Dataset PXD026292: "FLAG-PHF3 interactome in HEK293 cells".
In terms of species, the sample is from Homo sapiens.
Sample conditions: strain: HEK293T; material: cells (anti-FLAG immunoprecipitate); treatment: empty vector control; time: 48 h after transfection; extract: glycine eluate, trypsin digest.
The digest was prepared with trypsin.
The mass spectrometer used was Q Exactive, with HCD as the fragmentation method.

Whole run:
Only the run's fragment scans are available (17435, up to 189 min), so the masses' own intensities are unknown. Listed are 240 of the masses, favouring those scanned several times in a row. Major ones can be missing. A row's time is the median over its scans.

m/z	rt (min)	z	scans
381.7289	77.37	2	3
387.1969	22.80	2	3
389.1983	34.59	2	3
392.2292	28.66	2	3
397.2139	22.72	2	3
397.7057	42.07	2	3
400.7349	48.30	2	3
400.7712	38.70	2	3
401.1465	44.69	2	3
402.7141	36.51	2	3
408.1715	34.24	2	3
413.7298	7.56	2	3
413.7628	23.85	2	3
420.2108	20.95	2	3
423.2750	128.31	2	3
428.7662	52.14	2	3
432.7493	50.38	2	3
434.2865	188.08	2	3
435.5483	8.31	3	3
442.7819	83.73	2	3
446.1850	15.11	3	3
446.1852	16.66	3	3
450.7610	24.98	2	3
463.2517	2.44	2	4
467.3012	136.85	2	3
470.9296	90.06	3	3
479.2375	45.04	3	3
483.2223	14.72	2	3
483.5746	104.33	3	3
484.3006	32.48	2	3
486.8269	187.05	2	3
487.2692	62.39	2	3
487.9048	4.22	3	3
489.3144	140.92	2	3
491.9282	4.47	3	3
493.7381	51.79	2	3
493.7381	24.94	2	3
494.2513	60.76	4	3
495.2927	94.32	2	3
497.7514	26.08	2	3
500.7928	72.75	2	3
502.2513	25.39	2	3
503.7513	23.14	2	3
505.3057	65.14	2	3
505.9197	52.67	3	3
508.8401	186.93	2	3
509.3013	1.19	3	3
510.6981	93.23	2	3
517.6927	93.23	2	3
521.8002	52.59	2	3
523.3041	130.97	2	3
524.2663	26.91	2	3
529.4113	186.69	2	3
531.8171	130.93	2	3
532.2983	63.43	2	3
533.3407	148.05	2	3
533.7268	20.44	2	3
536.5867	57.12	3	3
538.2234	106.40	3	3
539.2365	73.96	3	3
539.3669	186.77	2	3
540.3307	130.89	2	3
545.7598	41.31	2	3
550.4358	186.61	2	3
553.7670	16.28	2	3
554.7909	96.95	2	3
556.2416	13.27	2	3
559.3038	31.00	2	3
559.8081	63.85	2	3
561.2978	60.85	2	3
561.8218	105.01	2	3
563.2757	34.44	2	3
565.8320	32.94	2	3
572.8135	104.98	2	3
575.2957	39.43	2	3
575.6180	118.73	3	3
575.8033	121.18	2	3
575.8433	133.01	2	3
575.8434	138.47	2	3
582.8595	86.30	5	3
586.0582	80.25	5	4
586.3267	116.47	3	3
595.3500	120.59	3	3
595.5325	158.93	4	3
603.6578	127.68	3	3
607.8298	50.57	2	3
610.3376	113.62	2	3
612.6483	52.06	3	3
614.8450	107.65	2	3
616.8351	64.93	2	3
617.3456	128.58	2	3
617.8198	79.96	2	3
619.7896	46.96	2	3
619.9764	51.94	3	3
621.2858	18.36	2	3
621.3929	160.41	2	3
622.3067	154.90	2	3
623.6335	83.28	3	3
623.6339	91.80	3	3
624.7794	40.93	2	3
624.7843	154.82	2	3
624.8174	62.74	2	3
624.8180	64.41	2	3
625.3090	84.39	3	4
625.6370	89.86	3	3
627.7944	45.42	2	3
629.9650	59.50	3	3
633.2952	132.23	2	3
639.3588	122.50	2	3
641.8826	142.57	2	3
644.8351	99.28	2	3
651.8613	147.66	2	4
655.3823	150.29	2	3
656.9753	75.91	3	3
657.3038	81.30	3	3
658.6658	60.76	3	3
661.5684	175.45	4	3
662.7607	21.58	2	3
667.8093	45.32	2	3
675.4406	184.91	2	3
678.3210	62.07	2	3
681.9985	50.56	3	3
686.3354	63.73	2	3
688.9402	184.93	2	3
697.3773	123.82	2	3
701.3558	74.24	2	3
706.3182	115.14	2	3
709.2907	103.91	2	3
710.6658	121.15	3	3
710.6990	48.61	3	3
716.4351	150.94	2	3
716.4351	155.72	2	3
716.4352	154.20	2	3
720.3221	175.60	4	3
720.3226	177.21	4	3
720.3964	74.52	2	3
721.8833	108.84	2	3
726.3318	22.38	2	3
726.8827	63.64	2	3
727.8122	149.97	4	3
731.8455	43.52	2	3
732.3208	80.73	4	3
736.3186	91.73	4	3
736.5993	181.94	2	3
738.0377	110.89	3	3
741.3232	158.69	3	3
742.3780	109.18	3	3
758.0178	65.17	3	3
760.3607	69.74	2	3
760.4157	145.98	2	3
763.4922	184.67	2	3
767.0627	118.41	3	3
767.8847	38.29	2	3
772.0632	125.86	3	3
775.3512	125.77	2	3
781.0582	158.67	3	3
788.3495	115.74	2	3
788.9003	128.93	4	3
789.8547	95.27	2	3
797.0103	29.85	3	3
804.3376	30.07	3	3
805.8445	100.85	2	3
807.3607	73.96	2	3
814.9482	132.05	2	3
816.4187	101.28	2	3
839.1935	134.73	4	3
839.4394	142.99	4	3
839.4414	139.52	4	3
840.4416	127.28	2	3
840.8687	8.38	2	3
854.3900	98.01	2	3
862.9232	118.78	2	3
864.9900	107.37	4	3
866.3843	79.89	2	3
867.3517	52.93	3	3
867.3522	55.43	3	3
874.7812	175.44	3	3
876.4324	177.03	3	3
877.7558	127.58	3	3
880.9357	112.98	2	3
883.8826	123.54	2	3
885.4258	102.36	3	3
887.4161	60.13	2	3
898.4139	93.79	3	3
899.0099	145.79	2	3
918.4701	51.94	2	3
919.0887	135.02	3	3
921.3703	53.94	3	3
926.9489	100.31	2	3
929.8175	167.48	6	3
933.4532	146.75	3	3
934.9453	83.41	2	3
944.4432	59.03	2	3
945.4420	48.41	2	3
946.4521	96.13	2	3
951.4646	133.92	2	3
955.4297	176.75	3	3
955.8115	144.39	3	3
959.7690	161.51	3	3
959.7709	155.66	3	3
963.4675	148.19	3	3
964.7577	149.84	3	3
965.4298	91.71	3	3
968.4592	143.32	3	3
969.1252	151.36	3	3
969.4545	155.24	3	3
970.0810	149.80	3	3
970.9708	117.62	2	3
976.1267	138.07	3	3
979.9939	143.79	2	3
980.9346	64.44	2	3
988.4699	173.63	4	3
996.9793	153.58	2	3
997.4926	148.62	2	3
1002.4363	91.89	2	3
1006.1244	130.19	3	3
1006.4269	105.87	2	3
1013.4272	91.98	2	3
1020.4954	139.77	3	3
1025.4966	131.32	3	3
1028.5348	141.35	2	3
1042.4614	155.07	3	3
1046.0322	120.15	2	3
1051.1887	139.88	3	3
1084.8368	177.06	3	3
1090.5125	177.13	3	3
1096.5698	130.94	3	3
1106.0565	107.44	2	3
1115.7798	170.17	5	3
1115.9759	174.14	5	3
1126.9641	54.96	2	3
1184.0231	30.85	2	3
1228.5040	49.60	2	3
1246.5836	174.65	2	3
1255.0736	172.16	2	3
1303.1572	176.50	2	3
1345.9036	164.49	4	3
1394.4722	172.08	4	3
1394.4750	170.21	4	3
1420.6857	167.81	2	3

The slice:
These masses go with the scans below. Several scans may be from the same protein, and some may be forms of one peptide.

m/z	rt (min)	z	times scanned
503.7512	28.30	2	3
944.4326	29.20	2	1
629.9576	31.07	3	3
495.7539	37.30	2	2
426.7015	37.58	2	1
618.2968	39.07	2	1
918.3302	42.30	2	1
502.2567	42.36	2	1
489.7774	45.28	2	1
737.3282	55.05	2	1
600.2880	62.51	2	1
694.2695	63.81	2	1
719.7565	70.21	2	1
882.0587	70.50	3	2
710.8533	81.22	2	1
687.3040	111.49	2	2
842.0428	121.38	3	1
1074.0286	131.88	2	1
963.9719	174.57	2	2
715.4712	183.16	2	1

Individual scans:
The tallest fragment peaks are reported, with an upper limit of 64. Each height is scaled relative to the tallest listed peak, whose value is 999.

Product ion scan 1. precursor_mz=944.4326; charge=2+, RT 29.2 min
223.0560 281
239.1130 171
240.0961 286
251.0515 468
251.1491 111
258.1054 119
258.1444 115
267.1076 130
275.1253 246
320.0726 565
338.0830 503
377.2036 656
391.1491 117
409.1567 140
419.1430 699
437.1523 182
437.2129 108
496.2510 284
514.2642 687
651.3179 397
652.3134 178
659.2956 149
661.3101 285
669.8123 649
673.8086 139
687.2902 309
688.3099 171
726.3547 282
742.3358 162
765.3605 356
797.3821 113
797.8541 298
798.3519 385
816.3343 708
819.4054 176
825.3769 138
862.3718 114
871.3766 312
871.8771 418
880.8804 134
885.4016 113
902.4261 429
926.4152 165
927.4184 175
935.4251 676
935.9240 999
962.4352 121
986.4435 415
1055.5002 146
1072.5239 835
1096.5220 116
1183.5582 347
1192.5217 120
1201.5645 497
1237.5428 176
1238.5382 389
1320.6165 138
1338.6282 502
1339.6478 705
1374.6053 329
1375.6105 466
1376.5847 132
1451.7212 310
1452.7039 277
Peak identities: {"377.2036": "y3 +TEK", "514.2642": "y4 +H", "651.3179": "y5 +H", "765.3605": "y6 +N", "902.4261": "y7 +H", "1072.5239": "y9 +GL", "1201.5645": "y10 +E", "1338.6282": "y11 +H", "669.8123": "y11^2+", "1451.7212": "y12 +L", "726.3547": "y12^2+", "819.4054": "y14^2+ +SV", "251.0515": "b2 +TC(mmts)", "338.0830": "b3 +S", "437.1523": "b4 +V", "687.2902": "b6 +LH", "816.3343": "b7 +E", "986.4435": "b9 +GL", "1237.5428": "b11 +HN", "1374.6053": "b12 +H", "871.3766": "b15^2+ +HTE", "258.1444": "y2-H2O", "496.2510": "y4-H2O", "885.4016": "y7-NH3", "1055.5002": "y9-NH3", "1183.5582": "y10-H2O", "1320.6165": "y11-H2O", "661.3101": "y11-NH3^2+", "320.0726": "b3-H2O", "419.1430": "b4-H2O", "797.8541": "b14-H2O^2+", "798.3519": "b14-NH3^2+", "862.3718": "b15-H2O^2+", "223.0560": "a2", "409.1567": "a4", "659.2956": "a6", "935.4251": "prec-H2O^2+", "935.9240": "prec-NH3^2+", "239.1130": "HT internal", "251.1491": "LH internal", "267.1076": "HE internal", "275.1253": "HH internal", "437.2129": "LHEG internal", "871.8771": "b15^2+ 13C", "1375.6105": "b12 13C"}
Candidate sequences: {"TC(mmts)SVLHEGLHNHHTEK": "very strong"}

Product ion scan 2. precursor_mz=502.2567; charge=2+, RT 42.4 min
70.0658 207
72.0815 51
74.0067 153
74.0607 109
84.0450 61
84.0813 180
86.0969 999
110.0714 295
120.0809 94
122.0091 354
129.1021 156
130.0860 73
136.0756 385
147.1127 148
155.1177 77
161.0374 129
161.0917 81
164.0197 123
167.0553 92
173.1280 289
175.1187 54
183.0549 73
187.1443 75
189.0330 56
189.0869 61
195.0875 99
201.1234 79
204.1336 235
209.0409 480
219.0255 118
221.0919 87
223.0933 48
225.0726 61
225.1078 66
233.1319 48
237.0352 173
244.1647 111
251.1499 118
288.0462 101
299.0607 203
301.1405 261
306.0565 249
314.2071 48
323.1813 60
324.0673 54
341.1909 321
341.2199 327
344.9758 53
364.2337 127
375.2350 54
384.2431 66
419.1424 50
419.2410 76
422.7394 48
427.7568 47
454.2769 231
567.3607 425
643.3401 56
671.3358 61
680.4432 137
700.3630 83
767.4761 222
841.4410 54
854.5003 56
Peak identities: {"147.1127": "y1 +K", "204.1336": "y2 +G", "341.1909": "y3 +H", "454.2769": "y4 +L", "567.3607": "y5 +L", "680.4432": "y6 +I", "767.4761": "y7 +S", "384.2431": "y7^2+", "854.5003": "y8 +S", "427.7568": "y8^2+", "237.0352": "b2 +C(mmts)S", "324.0673": "b3 +S", "129.1021": "y1-H2O", "130.0860": "y1-NH3", "323.1813": "y3-H2O", "375.2350": "y7-H2O^2+", "419.2410": "y8-NH3^2+", "219.0255": "b2-H2O", "306.0565": "b3-H2O", "419.1424": "b4-H2O", "122.0091": "a1", "209.0409": "a2", "173.1280": "SI-CO internal", "195.0875": "HG internal", "201.1234": "SI internal", "251.1499": "LH internal", "314.2071": "SIL internal", "364.2337": "LLH internal", "84.0813": "imm. K-NH3", "86.0969": "imm. L/I", "110.0714": "imm. H"}
Candidate sequences: {"C(mmts)SSILLHGK": "very strong"}
Protein: Sodium/potassium-transporting ATPase subunit alpha-1 (ATP1A1, P05023)

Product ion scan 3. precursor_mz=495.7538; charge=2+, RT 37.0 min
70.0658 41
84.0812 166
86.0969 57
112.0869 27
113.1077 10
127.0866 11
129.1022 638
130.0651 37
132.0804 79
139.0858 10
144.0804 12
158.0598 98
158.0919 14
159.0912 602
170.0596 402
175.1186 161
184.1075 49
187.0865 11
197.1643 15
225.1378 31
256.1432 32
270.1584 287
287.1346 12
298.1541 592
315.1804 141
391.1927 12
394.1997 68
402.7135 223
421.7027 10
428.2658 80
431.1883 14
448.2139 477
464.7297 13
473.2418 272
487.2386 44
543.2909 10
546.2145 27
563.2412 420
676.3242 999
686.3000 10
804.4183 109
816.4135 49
Peak identities: {"175.1186": "y1 +R", "391.1927": "y3 +SE", "448.2139": "y4 +G", "563.2412": "y5 +D", "676.3242": "y6 +I", "804.4183": "y7 +K", "402.7135": "y7^2+", "315.1804": "b2 +WK", "428.2658": "b3 +I", "543.2909": "b4 +D", "158.0919": "y1-NH3", "287.1346": "y2-NH3", "431.1883": "y4-NH3", "546.2145": "y5-NH3", "394.1997": "y7-NH3^2+", "298.1541": "b2-NH3", "487.2386": "prec-NH3^2+", "84.0812": "imm. K-NH3", "86.0969": "imm. L/I", "112.0869": "imm. R-NH3", "159.0912": "imm. W"}
Candidate sequences: {"WKIDGSER": "very strong"}

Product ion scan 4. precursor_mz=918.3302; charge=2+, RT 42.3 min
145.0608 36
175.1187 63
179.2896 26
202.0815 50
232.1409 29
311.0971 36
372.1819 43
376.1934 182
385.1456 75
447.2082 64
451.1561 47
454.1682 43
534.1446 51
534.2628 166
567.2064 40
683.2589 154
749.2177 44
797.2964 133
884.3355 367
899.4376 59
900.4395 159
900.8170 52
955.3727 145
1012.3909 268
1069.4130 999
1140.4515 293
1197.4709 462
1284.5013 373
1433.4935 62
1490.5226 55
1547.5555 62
Peak identities: {"175.1187": "y1 +R", "232.1409": "y2 +G", "376.1934": "y4 +GS", "534.2628": "y6 +GT", "683.2589": "y7 +C(mmts)", "797.2964": "y8 +N", "884.3355": "y9 +S", "955.3727": "y10 +A", "1012.3909": "y11 +G", "1069.4130": "y12 +G", "1140.4515": "y13 +A", "1197.4709": "y14 +G", "1284.5013": "y15 +S", "1433.4935": "y16 +C(mmts)", "1490.5226": "y17 +G", "1547.5555": "y18 +G", "145.0608": "b2 +SG", "202.0815": "b3 +G", "385.1456": "b6-H2O", "534.1446": "b7-H2O"}
Candidate sequences: {"SGGSGGC(mmts)SGAGGASNC(mmts)GTGSGR": "very strong"}
Protein: Signal peptidase complex subunit 2 (SPCS2, Q15005)

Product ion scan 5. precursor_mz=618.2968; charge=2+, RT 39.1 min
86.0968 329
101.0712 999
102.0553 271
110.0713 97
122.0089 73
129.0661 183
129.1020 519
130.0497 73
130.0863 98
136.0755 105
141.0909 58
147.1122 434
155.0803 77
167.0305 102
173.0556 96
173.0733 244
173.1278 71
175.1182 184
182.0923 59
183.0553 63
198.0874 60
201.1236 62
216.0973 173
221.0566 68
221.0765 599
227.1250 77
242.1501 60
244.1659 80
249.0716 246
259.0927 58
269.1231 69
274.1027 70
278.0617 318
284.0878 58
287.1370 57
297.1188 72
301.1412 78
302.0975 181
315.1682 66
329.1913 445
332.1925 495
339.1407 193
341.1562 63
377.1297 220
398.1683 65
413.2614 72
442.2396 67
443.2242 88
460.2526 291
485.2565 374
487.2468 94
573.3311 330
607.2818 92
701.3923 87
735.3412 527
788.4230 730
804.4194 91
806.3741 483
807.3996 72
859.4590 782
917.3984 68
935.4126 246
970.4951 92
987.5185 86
Peak identities: {"147.1122": "y1 +K", "332.1925": "y3 +GQ", "460.2526": "y4 +Q", "573.3311": "y5 +L", "701.3923": "y6 +Q", "788.4230": "y7 +S", "859.4590": "y8 +A", "987.5185": "y9 +Q", "249.0716": "b2 +VC(mmts)", "377.1297": "b3 +Q", "129.1020": "y1-H2O", "130.0863": "y1-NH3", "315.1682": "y3-NH3", "442.2396": "y4-H2O", "443.2242": "y4-NH3", "970.4951": "y9-NH3", "485.2565": "y9-H2O^2+", "221.0765": "a2", "198.0874": "SQ-H2O internal", "216.0973": "SQ internal", "242.1501": "QL internal", "278.0617": "C(mmts)Q internal", "86.0968": "imm. L/I", "101.0712": "imm. Q"}
Candidate sequences: {"VC(mmts)QASQLQGQK": "very strong"}
Protein: A-kinase anchor protein 1, mitochondrial (AKAP1, Q92667)
Another precursor seems to contribute: DGEEAGAYDGPR, 2+, precursor 618.76. Ions: b2 173.0556, y1 175.1182, b3 302.0975, y3 329.1913, y5 607.2818, y7 735.3412, y8 806.3741, y9 935.4126

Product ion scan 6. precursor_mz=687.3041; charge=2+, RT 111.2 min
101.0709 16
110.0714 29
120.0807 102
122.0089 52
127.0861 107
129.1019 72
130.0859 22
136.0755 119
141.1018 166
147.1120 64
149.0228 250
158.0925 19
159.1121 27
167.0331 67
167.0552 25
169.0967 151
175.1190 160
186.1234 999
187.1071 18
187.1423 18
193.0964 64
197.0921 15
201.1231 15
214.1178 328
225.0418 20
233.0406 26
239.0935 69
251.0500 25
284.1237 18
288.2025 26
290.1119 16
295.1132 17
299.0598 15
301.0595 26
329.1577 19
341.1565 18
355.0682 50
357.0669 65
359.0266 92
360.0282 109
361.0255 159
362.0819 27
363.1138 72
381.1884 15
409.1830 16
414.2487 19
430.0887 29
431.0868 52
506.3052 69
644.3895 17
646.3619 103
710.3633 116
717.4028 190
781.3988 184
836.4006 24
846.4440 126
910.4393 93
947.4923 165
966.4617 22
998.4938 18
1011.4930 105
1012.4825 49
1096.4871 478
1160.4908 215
Peak identities: {"175.1190": "y1 +R", "288.2025": "y2 +I", "506.3052": "y4 +FA", "710.3633": "y6 +GM(ox)", "781.3988": "y7 +A", "910.4393": "y8 +E", "1011.4930": "y9 +T", "1160.4908": "y10 +C(mmts)", "214.1178": "b2 +NV", "363.1138": "b3 +C(mmts)", "158.0925": "y1-NH3", "646.3619": "y6-CH4SO", "717.4028": "y7-CH4SO", "846.4440": "y8-CH4SO", "947.4923": "y9-CH4SO", "1096.4871": "y10-CH4SO", "197.0921": "b2-NH3", "186.1234": "a2", "233.0406": "C(mmts)T-H2O internal", "251.0500": "C(mmts)T internal", "120.0807": "imm. F"}
Candidate sequences: {"NVC(mmts)TEAGM(ox)FAIR": "very strong"}
Protein: 26S proteasome regulatory subunit 10B (PSMC6, P62333)

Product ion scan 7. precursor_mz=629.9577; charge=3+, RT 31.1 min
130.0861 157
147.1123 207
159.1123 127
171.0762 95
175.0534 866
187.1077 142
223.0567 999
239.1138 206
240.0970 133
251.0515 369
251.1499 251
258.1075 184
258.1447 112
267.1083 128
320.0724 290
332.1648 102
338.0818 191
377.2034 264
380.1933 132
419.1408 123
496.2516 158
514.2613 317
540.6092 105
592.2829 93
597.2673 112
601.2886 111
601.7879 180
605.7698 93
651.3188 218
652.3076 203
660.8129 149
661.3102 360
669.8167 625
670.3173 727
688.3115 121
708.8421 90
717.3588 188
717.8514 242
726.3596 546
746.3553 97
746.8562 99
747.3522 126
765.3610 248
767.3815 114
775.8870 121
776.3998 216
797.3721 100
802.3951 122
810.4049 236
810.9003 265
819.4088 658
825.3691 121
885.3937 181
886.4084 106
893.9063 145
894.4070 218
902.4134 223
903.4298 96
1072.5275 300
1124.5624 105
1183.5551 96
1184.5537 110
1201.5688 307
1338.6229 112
Same neutral mass as scan 1, at another charge, but 2 min later. The peaks in common include that scan's y6, y7, y9, y10, y11, y11^2+, y12^2+ and y14^2+.
Peak identities: {"147.1123": "y1 +K", "377.2034": "y3 +TE", "514.2613": "y4 +H", "651.3188": "y5 +H", "765.3610": "y6 +N", "902.4134": "y7 +H", "1072.5275": "y9 +GL", "1201.5688": "y10 +E", "601.2886": "y10^2+", "1338.6229": "y11 +H", "669.8167": "y11^2+", "726.3596": "y12^2+ +L", "775.8870": "y13^2+ +V", "819.4088": "y14^2+ +S", "893.9063": "y15^2+ +C(mmts)", "251.0515": "b2 +TC(mmts)", "338.0818": "b3 +S", "130.0861": "y1-NH3", "258.1447": "y2-H2O", "496.2516": "y4-H2O", "747.3522": "y6-H2O", "885.3937": "y7-NH3", "1183.5551": "y10-H2O", "592.2829": "y10-H2O^2+", "660.8129": "y11-H2O^2+", "661.3102": "y11-NH3^2+", "717.3588": "y12-H2O^2+", "717.8514": "y12-NH3^2+", "767.3815": "y13-NH3^2+", "810.4049": "y14-H2O^2+", "810.9003": "y14-NH3^2+", "320.0724": "b3-H2O", "419.1408": "b4-H2O", "223.0567": "a2", "159.1123": "SV-CO internal", "187.1077": "SV internal", "239.1138": "HT internal", "251.1499": "LH internal", "267.1083": "HE internal", "380.1933": "LHE internal", "670.3173": "y11^2+ 13C", "894.4070": "y15^2+ 13C", "1184.5537": "y10-H2O 13C"}
Candidate sequences: {"TC(mmts)SVLHEGLHNHHTEK": "very strong"}

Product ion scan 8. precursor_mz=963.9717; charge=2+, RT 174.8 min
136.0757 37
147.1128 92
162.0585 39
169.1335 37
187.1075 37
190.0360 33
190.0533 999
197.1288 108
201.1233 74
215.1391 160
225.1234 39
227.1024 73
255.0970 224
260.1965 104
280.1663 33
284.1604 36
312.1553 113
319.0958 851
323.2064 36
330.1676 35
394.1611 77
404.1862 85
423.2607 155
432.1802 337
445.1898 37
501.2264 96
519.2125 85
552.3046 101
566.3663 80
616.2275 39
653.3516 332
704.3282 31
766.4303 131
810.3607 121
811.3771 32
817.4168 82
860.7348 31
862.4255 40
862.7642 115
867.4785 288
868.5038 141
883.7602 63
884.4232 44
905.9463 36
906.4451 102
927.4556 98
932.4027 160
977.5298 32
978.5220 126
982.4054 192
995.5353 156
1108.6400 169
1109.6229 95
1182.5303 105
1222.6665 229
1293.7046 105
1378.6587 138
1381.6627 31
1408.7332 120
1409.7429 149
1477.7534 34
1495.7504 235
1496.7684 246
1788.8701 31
Peak identities: {"147.1128": "y1 +K", "260.1965": "y2 +L", "423.2607": "y3 +Y", "552.3046": "y4 +E", "653.3516": "y5 +T", "766.4303": "y6 +L", "867.4785": "y7 +T", "995.5353": "y8 +Q", "1222.6665": "y10 +NL", "1293.7046": "y11 +A", "1408.7332": "y12 +D", "190.0533": "b1 +(ac)-M(ox)", "319.0958": "b2 +E", "432.1802": "b3 +L", "519.2125": "b4 +S", "932.4027": "b8", "977.5298": "y8-H2O", "978.5220": "y8-NH3", "1477.7534": "y13-H2O", "255.0970": "b2-CH4SO", "616.2275": "b5-H2O", "162.0585": "a1", "404.1862": "a3", "197.1288": "TL-H2O internal", "201.1233": "LS internal", "215.1391": "TL internal", "312.1553": "ELS-H2O internal", "330.1676": "ELS internal", "394.1611": "TEY internal", "445.1898": "ELSD internal", "136.0757": "imm. Y", "1409.7429": "y12 13C"}
Candidate sequences: {"(ac)-M(ox)ELSDANLQTLTEYLK": "very strong"}
Protein: Exportin-2 (CSE1L, P55060)

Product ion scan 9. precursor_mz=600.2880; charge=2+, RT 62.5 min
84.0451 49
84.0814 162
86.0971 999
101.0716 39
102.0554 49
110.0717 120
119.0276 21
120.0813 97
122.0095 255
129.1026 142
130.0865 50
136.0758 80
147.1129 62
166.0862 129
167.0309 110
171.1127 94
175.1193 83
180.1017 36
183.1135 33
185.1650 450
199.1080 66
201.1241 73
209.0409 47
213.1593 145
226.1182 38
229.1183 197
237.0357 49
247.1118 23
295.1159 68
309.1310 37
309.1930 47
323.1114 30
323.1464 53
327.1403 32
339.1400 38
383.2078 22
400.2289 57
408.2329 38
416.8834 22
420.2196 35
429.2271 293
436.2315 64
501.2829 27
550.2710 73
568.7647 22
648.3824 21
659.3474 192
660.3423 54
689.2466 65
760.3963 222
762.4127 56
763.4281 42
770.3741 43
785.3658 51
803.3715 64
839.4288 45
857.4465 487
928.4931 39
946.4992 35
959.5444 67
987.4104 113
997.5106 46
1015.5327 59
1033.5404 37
Peak identities: none made
Candidate sequences: no reliable match

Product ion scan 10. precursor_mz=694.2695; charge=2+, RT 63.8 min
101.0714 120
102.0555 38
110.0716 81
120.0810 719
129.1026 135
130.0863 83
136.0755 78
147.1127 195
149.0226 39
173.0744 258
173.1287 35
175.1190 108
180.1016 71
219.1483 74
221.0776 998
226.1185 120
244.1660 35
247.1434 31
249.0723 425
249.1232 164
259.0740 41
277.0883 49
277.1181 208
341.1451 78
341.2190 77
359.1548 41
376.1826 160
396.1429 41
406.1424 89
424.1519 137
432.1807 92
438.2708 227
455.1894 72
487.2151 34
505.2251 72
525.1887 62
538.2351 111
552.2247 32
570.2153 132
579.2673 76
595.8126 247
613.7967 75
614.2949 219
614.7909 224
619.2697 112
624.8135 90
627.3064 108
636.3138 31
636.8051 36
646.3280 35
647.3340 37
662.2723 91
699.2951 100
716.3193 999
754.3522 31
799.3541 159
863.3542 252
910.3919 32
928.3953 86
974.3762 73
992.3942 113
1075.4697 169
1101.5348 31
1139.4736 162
Peak identities: {"147.1127": "y1 +K", "376.1826": "y3 +ND", "505.2251": "y4 +E", "619.2697": "y5 +N", "716.3193": "y6 +P", "863.3542": "y7 +M(ox)", "432.1807": "y7^2+", "992.3942": "y8 +E", "1139.4736": "y9 +F", "249.0723": "b2 +C(mmts)V", "396.1429": "b3 +F", "525.1887": "b4 +E", "129.1026": "y1-H2O", "130.0863": "y1-NH3", "359.1548": "y3-NH3", "487.2151": "y4-H2O", "699.2951": "y6-NH3", "799.3541": "y7-CH4SO", "928.3953": "y8-CH4SO", "974.3762": "y8-H2O", "1075.4697": "y9-CH4SO", "221.0776": "a2", "662.2723": "prec-CH4SO^2+", "219.1483": "VF-CO internal", "247.1434": "VF internal", "249.1232": "FE-CO internal", "277.1181": "FE internal", "341.1451": "PNE internal", "406.1424": "FEM(ox)-H2O internal", "424.1519": "FEM(ox) internal", "455.1894": "PNEN internal", "570.2153": "PNEND internal", "102.0555": "imm. E", "120.0810": "imm. F"}
Candidate sequences: {"C(mmts)VFEM(ox)PNENDK": "very strong"}
Protein: Vesicle-associated membrane protein-associated protein A (VAPA, Q9P0L0)

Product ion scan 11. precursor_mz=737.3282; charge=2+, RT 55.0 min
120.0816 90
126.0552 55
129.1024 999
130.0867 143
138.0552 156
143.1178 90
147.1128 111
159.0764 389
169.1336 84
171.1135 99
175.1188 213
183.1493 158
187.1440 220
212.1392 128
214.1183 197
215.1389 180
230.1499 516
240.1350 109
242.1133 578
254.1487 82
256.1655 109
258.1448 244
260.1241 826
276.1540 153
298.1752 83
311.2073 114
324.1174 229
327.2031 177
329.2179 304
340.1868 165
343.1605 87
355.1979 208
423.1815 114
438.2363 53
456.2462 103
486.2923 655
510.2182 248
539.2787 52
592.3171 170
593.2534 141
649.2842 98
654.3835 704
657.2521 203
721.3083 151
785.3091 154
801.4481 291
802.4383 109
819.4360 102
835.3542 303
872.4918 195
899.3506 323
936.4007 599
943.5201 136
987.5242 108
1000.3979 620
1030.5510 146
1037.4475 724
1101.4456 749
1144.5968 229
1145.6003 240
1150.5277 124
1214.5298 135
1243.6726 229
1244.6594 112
Peak identities: {"175.1188": "y1 +R", "324.1174": "y2 +C(mmts)", "423.1815": "y3 +V", "510.2182": "y4 +S", "657.2521": "y5 +M(ox)", "785.3091": "y6 +Q", "899.3506": "y7 +N", "1000.3979": "y8 +T", "1101.4456": "y9 +T", "1214.5298": "y10 +L", "159.0764": "b2 +TG", "260.1241": "b3 +T", "1150.5277": "b11", "593.2534": "y5-CH4SO", "721.3083": "y6-CH4SO", "835.3542": "y7-CH4SO", "936.4007": "y8-CH4SO", "1037.4475": "y9-CH4SO", "649.2842": "y11-H2O^2+", "242.1133": "b3-H2O", "355.1979": "b4-H2O", "456.2462": "b5-H2O"}
Candidate sequences: {"TGTLTTNQM(ox)SVC(mmts)R": "very strong"}
Protein: Sarcoplasmic/endoplasmic reticulum calcium ATPase 2 (ATP2A2, P16615) (or a close relative)

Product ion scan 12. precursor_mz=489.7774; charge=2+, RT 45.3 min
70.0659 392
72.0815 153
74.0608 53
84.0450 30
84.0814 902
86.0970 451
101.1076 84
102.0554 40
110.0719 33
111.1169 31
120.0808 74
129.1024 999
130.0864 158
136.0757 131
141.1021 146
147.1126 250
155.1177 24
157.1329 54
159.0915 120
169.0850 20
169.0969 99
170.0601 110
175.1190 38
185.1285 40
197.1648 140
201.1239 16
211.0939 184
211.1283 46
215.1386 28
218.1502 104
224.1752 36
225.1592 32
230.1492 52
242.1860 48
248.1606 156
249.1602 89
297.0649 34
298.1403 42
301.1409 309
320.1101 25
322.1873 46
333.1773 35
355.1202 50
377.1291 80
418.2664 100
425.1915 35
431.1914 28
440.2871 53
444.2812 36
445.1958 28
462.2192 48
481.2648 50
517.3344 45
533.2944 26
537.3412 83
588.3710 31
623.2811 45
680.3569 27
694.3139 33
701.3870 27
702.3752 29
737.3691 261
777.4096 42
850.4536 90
Peak identities: {"147.1126": "y1 +K", "248.1606": "y2 +T", "418.2664": "y4 +GI", "517.3344": "y5 +V", "588.3710": "y6 +A", "737.3691": "y7 +C(mmts)", "850.4536": "y8 +I", "242.1860": "b2 +KI", "462.2192": "b4 +C(mmts)A", "129.1024": "y1-H2O", "130.0864": "y1-NH3", "230.1492": "y2-H2O", "201.1239": "y4-NH3^2+", "224.1752": "b2-H2O", "225.1592": "b2-NH3", "445.1958": "b4-NH3", "101.1076": "a1", "481.2648": "prec-NH3^2+", "320.1101": "C(mmts)AV internal", "377.1291": "C(mmts)AVG internal", "72.0815": "imm. V", "74.0608": "imm. T", "84.0814": "imm. K-NH3", "86.0970": "imm. L/I"}
Candidate sequences: {"KIC(mmts)AVGITK": "very strong"}
Protein: Exportin-2 (CSE1L, P55060)

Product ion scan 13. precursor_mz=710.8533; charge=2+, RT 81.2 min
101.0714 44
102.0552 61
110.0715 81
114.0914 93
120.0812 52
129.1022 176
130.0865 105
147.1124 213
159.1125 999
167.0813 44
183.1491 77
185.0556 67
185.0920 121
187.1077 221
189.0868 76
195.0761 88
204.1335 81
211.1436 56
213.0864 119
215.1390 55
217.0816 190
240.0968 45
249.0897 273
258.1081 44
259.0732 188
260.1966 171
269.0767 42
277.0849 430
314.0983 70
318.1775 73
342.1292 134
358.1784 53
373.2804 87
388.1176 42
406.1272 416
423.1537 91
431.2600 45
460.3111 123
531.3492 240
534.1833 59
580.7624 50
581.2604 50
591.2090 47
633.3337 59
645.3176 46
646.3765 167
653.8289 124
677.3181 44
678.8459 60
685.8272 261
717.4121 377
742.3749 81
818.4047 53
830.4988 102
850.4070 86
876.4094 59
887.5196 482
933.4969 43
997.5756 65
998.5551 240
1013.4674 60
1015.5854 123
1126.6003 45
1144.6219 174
Peak identities: {"147.1124": "y1 +K", "260.1966": "y2 +L", "373.2804": "y3 +L", "460.3111": "y4 +S", "531.3492": "y5 +A", "646.3765": "y6 +D", "717.4121": "y7 +A", "830.4988": "y8 +L", "887.5196": "y9 +G", "1015.5854": "y10 +Q", "1144.6219": "y11 +E", "277.0849": "b2 +M(ox)E", "406.1272": "b3 +E", "534.1833": "b4 +Q", "591.2090": "b5 +G", "129.1022": "y1-H2O", "130.0865": "y1-NH3", "997.5756": "y10-H2O", "998.5551": "y10-NH3", "1126.6003": "y11-H2O", "213.0864": "b2-CH4SO", "259.0732": "b2-H2O", "342.1292": "b3-CH4SO", "388.1176": "b3-H2O", "249.0897": "a2", "240.0968": "EQ-H2O internal", "258.1081": "EQ internal", "101.0714": "imm. Q", "102.0552": "imm. E"}
Candidate sequences: {"M(ox)EEQGLADASLLK": "very strong"}
Protein: Ataxin-10 (ATXN10, Q9UBB4)

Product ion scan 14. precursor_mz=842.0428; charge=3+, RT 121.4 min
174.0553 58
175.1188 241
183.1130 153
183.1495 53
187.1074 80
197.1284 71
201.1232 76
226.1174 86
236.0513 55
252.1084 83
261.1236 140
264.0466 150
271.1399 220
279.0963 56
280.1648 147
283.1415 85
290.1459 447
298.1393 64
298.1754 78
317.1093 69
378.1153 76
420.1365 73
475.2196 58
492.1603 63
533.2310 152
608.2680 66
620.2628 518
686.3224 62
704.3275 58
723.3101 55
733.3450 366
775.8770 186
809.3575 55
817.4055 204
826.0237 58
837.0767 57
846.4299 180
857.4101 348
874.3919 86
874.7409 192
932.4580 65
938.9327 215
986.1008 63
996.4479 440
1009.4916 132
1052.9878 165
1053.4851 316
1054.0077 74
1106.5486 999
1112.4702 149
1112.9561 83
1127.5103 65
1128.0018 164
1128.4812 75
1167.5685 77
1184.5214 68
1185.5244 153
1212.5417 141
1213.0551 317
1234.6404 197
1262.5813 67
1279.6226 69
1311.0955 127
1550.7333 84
Peak identities: {"175.1188": "y1 +R", "290.1459": "y2 +D", "620.2628": "y6", "733.3450": "y7 +I", "846.4299": "y8 +L", "1009.4916": "y9 +Y", "1106.5486": "y10 +P", "1234.6404": "y11 +K", "1550.7333": "y15", "775.8770": "y15^2+", "857.4101": "y16^2+ +Y", "938.9327": "y17^2+ +Y", "1052.9878": "y19^2+ +ID", "1184.5214": "y21^2+ +NC(mmts)", "271.1399": "b3 +GVN", "420.1365": "b4 +C(mmts)", "996.4479": "b18^2+", "183.1130": "IS-H2O internal", "201.1232": "IS internal", "236.0513": "NC(mmts)-CO internal", "261.1236": "PY internal", "264.0466": "NC(mmts) internal", "279.0963": "DY internal", "317.1093": "SGGD internal", "378.1153": "C(mmts)ID internal", "492.1603": "NC(mmts)ID internal", "1053.4851": "y19^2+ 13C"}
Candidate sequences: {"GVNC(mmts)IDYYSGGDKPYLISGADDR": "very strong"}
Protein: Coatomer subunit beta' (COPB2, P35606)

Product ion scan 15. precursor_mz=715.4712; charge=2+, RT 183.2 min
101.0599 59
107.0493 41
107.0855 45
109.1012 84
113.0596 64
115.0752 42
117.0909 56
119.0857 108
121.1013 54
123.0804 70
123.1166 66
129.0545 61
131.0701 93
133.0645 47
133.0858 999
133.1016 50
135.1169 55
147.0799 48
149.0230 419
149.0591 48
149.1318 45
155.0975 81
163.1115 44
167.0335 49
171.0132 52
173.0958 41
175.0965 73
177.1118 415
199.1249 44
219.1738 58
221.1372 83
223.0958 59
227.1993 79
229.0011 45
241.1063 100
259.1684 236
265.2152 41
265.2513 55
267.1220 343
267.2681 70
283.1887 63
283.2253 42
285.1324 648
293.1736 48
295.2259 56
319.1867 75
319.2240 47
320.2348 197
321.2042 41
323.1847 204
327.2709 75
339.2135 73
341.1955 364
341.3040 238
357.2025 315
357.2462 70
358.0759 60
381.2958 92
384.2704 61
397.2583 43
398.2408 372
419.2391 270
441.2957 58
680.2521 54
Peak identities: none made
Candidate sequences: unidentified

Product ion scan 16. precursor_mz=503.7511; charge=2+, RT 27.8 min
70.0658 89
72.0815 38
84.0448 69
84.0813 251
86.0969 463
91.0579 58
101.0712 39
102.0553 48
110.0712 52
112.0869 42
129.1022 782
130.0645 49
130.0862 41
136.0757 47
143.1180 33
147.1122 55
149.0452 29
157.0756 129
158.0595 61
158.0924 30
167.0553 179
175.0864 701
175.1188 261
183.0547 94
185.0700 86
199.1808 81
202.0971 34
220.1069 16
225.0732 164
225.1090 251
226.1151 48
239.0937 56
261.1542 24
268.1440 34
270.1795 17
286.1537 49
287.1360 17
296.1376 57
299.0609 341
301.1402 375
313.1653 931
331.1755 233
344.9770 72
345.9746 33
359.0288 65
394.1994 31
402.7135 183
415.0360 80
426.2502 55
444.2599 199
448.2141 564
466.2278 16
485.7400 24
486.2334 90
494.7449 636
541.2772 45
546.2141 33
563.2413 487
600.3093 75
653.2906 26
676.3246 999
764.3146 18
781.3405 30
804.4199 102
Against scan 3, the neutral mass is about 15.99 Da heavier. Recurring here: scan 3's y1, y4, y5, y6, y7 and y7^2+. Moved by the same mass: scan 3's b2 to 331.1755, b3 to 444.2599.
Peak identities: {"175.1188": "y1 +R", "448.2141": "y4 +GSE", "563.2413": "y5 +D", "676.3246": "y6 +I", "804.4199": "y7 +K", "402.7135": "y7^2+", "331.1755": "b2 +W(ox)K", "444.2599": "b3 +I", "158.0924": "y1-NH3", "286.1537": "y2-H2O", "287.1360": "y2-NH3", "546.2141": "y5-NH3", "394.1994": "y7-NH3^2+", "313.1653": "b2-H2O", "426.2502": "b3-H2O", "541.2772": "b4-H2O", "175.0864": "a1", "494.7449": "prec-H2O^2+", "84.0448": "imm. E-H2O", "84.0813": "imm. K-NH3", "86.0969": "imm. L/I", "102.0553": "imm. E", "112.0869": "imm. R-NH3"}
Candidate sequences: {"W(ox)KIDGSER": "strong"}

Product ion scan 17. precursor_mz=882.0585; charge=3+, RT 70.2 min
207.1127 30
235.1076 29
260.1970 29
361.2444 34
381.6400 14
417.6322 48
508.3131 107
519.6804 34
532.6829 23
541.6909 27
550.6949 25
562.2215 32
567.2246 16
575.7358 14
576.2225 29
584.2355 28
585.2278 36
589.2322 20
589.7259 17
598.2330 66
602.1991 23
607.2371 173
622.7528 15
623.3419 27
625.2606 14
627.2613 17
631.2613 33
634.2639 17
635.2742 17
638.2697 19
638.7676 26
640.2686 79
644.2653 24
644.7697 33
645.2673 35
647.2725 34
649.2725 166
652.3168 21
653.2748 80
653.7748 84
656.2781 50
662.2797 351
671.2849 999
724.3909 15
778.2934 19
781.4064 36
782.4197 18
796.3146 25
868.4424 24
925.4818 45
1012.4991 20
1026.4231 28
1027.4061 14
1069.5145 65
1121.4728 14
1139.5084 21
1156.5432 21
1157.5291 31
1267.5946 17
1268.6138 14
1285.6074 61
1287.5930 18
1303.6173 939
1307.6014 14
Peak identities: none made
Candidate sequences: unassigned

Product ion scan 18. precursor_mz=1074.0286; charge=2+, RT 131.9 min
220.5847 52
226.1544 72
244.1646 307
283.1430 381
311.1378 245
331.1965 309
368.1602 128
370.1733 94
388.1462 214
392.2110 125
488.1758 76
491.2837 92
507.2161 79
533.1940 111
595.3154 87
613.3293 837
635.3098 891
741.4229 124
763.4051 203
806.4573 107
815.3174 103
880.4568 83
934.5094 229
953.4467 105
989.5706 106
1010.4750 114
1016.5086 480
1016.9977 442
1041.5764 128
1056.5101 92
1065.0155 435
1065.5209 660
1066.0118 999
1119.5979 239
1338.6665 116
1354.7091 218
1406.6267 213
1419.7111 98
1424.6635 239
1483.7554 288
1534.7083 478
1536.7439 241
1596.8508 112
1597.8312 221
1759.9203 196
Peak identities: none made
Candidate sequences: unassigned

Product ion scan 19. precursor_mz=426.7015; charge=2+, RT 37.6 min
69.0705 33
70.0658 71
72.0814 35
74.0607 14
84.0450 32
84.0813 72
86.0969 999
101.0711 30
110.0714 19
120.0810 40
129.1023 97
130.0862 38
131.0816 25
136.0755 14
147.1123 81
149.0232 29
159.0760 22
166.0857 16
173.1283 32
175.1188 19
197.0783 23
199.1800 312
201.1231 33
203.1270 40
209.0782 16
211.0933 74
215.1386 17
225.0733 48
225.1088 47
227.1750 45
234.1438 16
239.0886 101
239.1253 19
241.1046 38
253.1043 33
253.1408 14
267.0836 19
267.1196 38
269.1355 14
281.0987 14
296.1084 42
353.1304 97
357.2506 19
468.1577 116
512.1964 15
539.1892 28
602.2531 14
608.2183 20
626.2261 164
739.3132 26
Peak identities: {"147.1123": "y1 +K", "296.1084": "y2 +C(mmts)", "353.1304": "y3 +G", "468.1577": "y4 +N(deam)", "539.1892": "y5 +A", "626.2261": "y6 +S", "739.3132": "y7 +I", "227.1750": "b2 +II", "129.1023": "y1-H2O", "130.0862": "y1-NH3", "608.2183": "y6-H2O", "199.1800": "a2", "131.0816": "SA-CO internal", "159.0760": "SA internal", "173.1283": "IS-CO internal", "201.1231": "IS internal", "84.0813": "imm. K-NH3", "86.0969": "imm. L/I"}
Candidate sequences: {"IISAN(deam)GC(mmts)K": "very strong"}
Protein: Sodium/potassium-transporting ATPase subunit alpha-1 (ATP1A1, P05023)

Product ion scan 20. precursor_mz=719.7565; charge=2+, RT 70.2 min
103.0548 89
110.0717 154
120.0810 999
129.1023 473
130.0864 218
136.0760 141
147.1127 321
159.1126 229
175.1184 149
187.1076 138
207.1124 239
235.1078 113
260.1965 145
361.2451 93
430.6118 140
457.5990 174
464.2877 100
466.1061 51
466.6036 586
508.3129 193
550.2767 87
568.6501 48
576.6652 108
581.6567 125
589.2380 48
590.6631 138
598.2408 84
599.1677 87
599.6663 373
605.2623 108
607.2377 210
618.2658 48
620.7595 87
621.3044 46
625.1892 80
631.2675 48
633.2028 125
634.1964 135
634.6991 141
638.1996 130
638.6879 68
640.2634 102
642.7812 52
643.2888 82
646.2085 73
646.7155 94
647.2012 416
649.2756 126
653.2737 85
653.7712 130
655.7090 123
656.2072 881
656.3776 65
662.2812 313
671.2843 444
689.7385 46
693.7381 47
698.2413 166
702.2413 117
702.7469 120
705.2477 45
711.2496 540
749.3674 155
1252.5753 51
Peak identities: none made
Candidate sequences: not identified

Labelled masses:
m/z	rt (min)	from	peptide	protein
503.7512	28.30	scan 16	W(ox)KIDGSER	-
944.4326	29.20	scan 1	TC(mmts)SVLHEGLHNHHTEK	-
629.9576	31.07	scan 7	TC(mmts)SVLHEGLHNHHTEK	-
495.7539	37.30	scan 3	WKIDGSER	-
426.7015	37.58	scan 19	IISAN(deam)GC(mmts)K	ATP1A1
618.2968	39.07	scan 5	VC(mmts)QASQLQGQK	AKAP1
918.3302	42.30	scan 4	SGGSGGC(mmts)SGAGGASNC(mmts)GTGSGR	SPCS2
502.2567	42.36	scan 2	C(mmts)SSILLHGK	ATP1A1
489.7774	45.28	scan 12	KIC(mmts)AVGITK	CSE1L
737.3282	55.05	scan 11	TGTLTTNQM(ox)SVC(mmts)R	ATP2A2 (or a close relative)
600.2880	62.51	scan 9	unknown	-
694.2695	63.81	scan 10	C(mmts)VFEM(ox)PNENDK	VAPA
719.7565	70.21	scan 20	unknown	-
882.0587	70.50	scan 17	unknown	-
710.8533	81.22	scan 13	M(ox)EEQGLADASLLK	ATXN10
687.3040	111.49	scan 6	NVC(mmts)TEAGM(ox)FAIR	PSMC6
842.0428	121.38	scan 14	GVNC(mmts)IDYYSGGDKPYLISGADDR	COPB2
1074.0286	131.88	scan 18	unknown	-
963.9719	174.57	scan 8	(ac)-M(ox)ELSDANLQTLTEYLK	CSE1L
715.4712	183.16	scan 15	unknown	-

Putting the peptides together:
- Scans 2 and 19: 2 peptides of Sodium/potassium-transporting ATPase subunit alpha-1 (ATP1A1, P05023). These scans cover residues 205-212 and 518-526 of its 1023 residues.
- Scans 8 and 12: 2 peptides of Exportin-2 (CSE1L, P55060). These scans cover residues 1-16 and 840-848 of its 971 residues.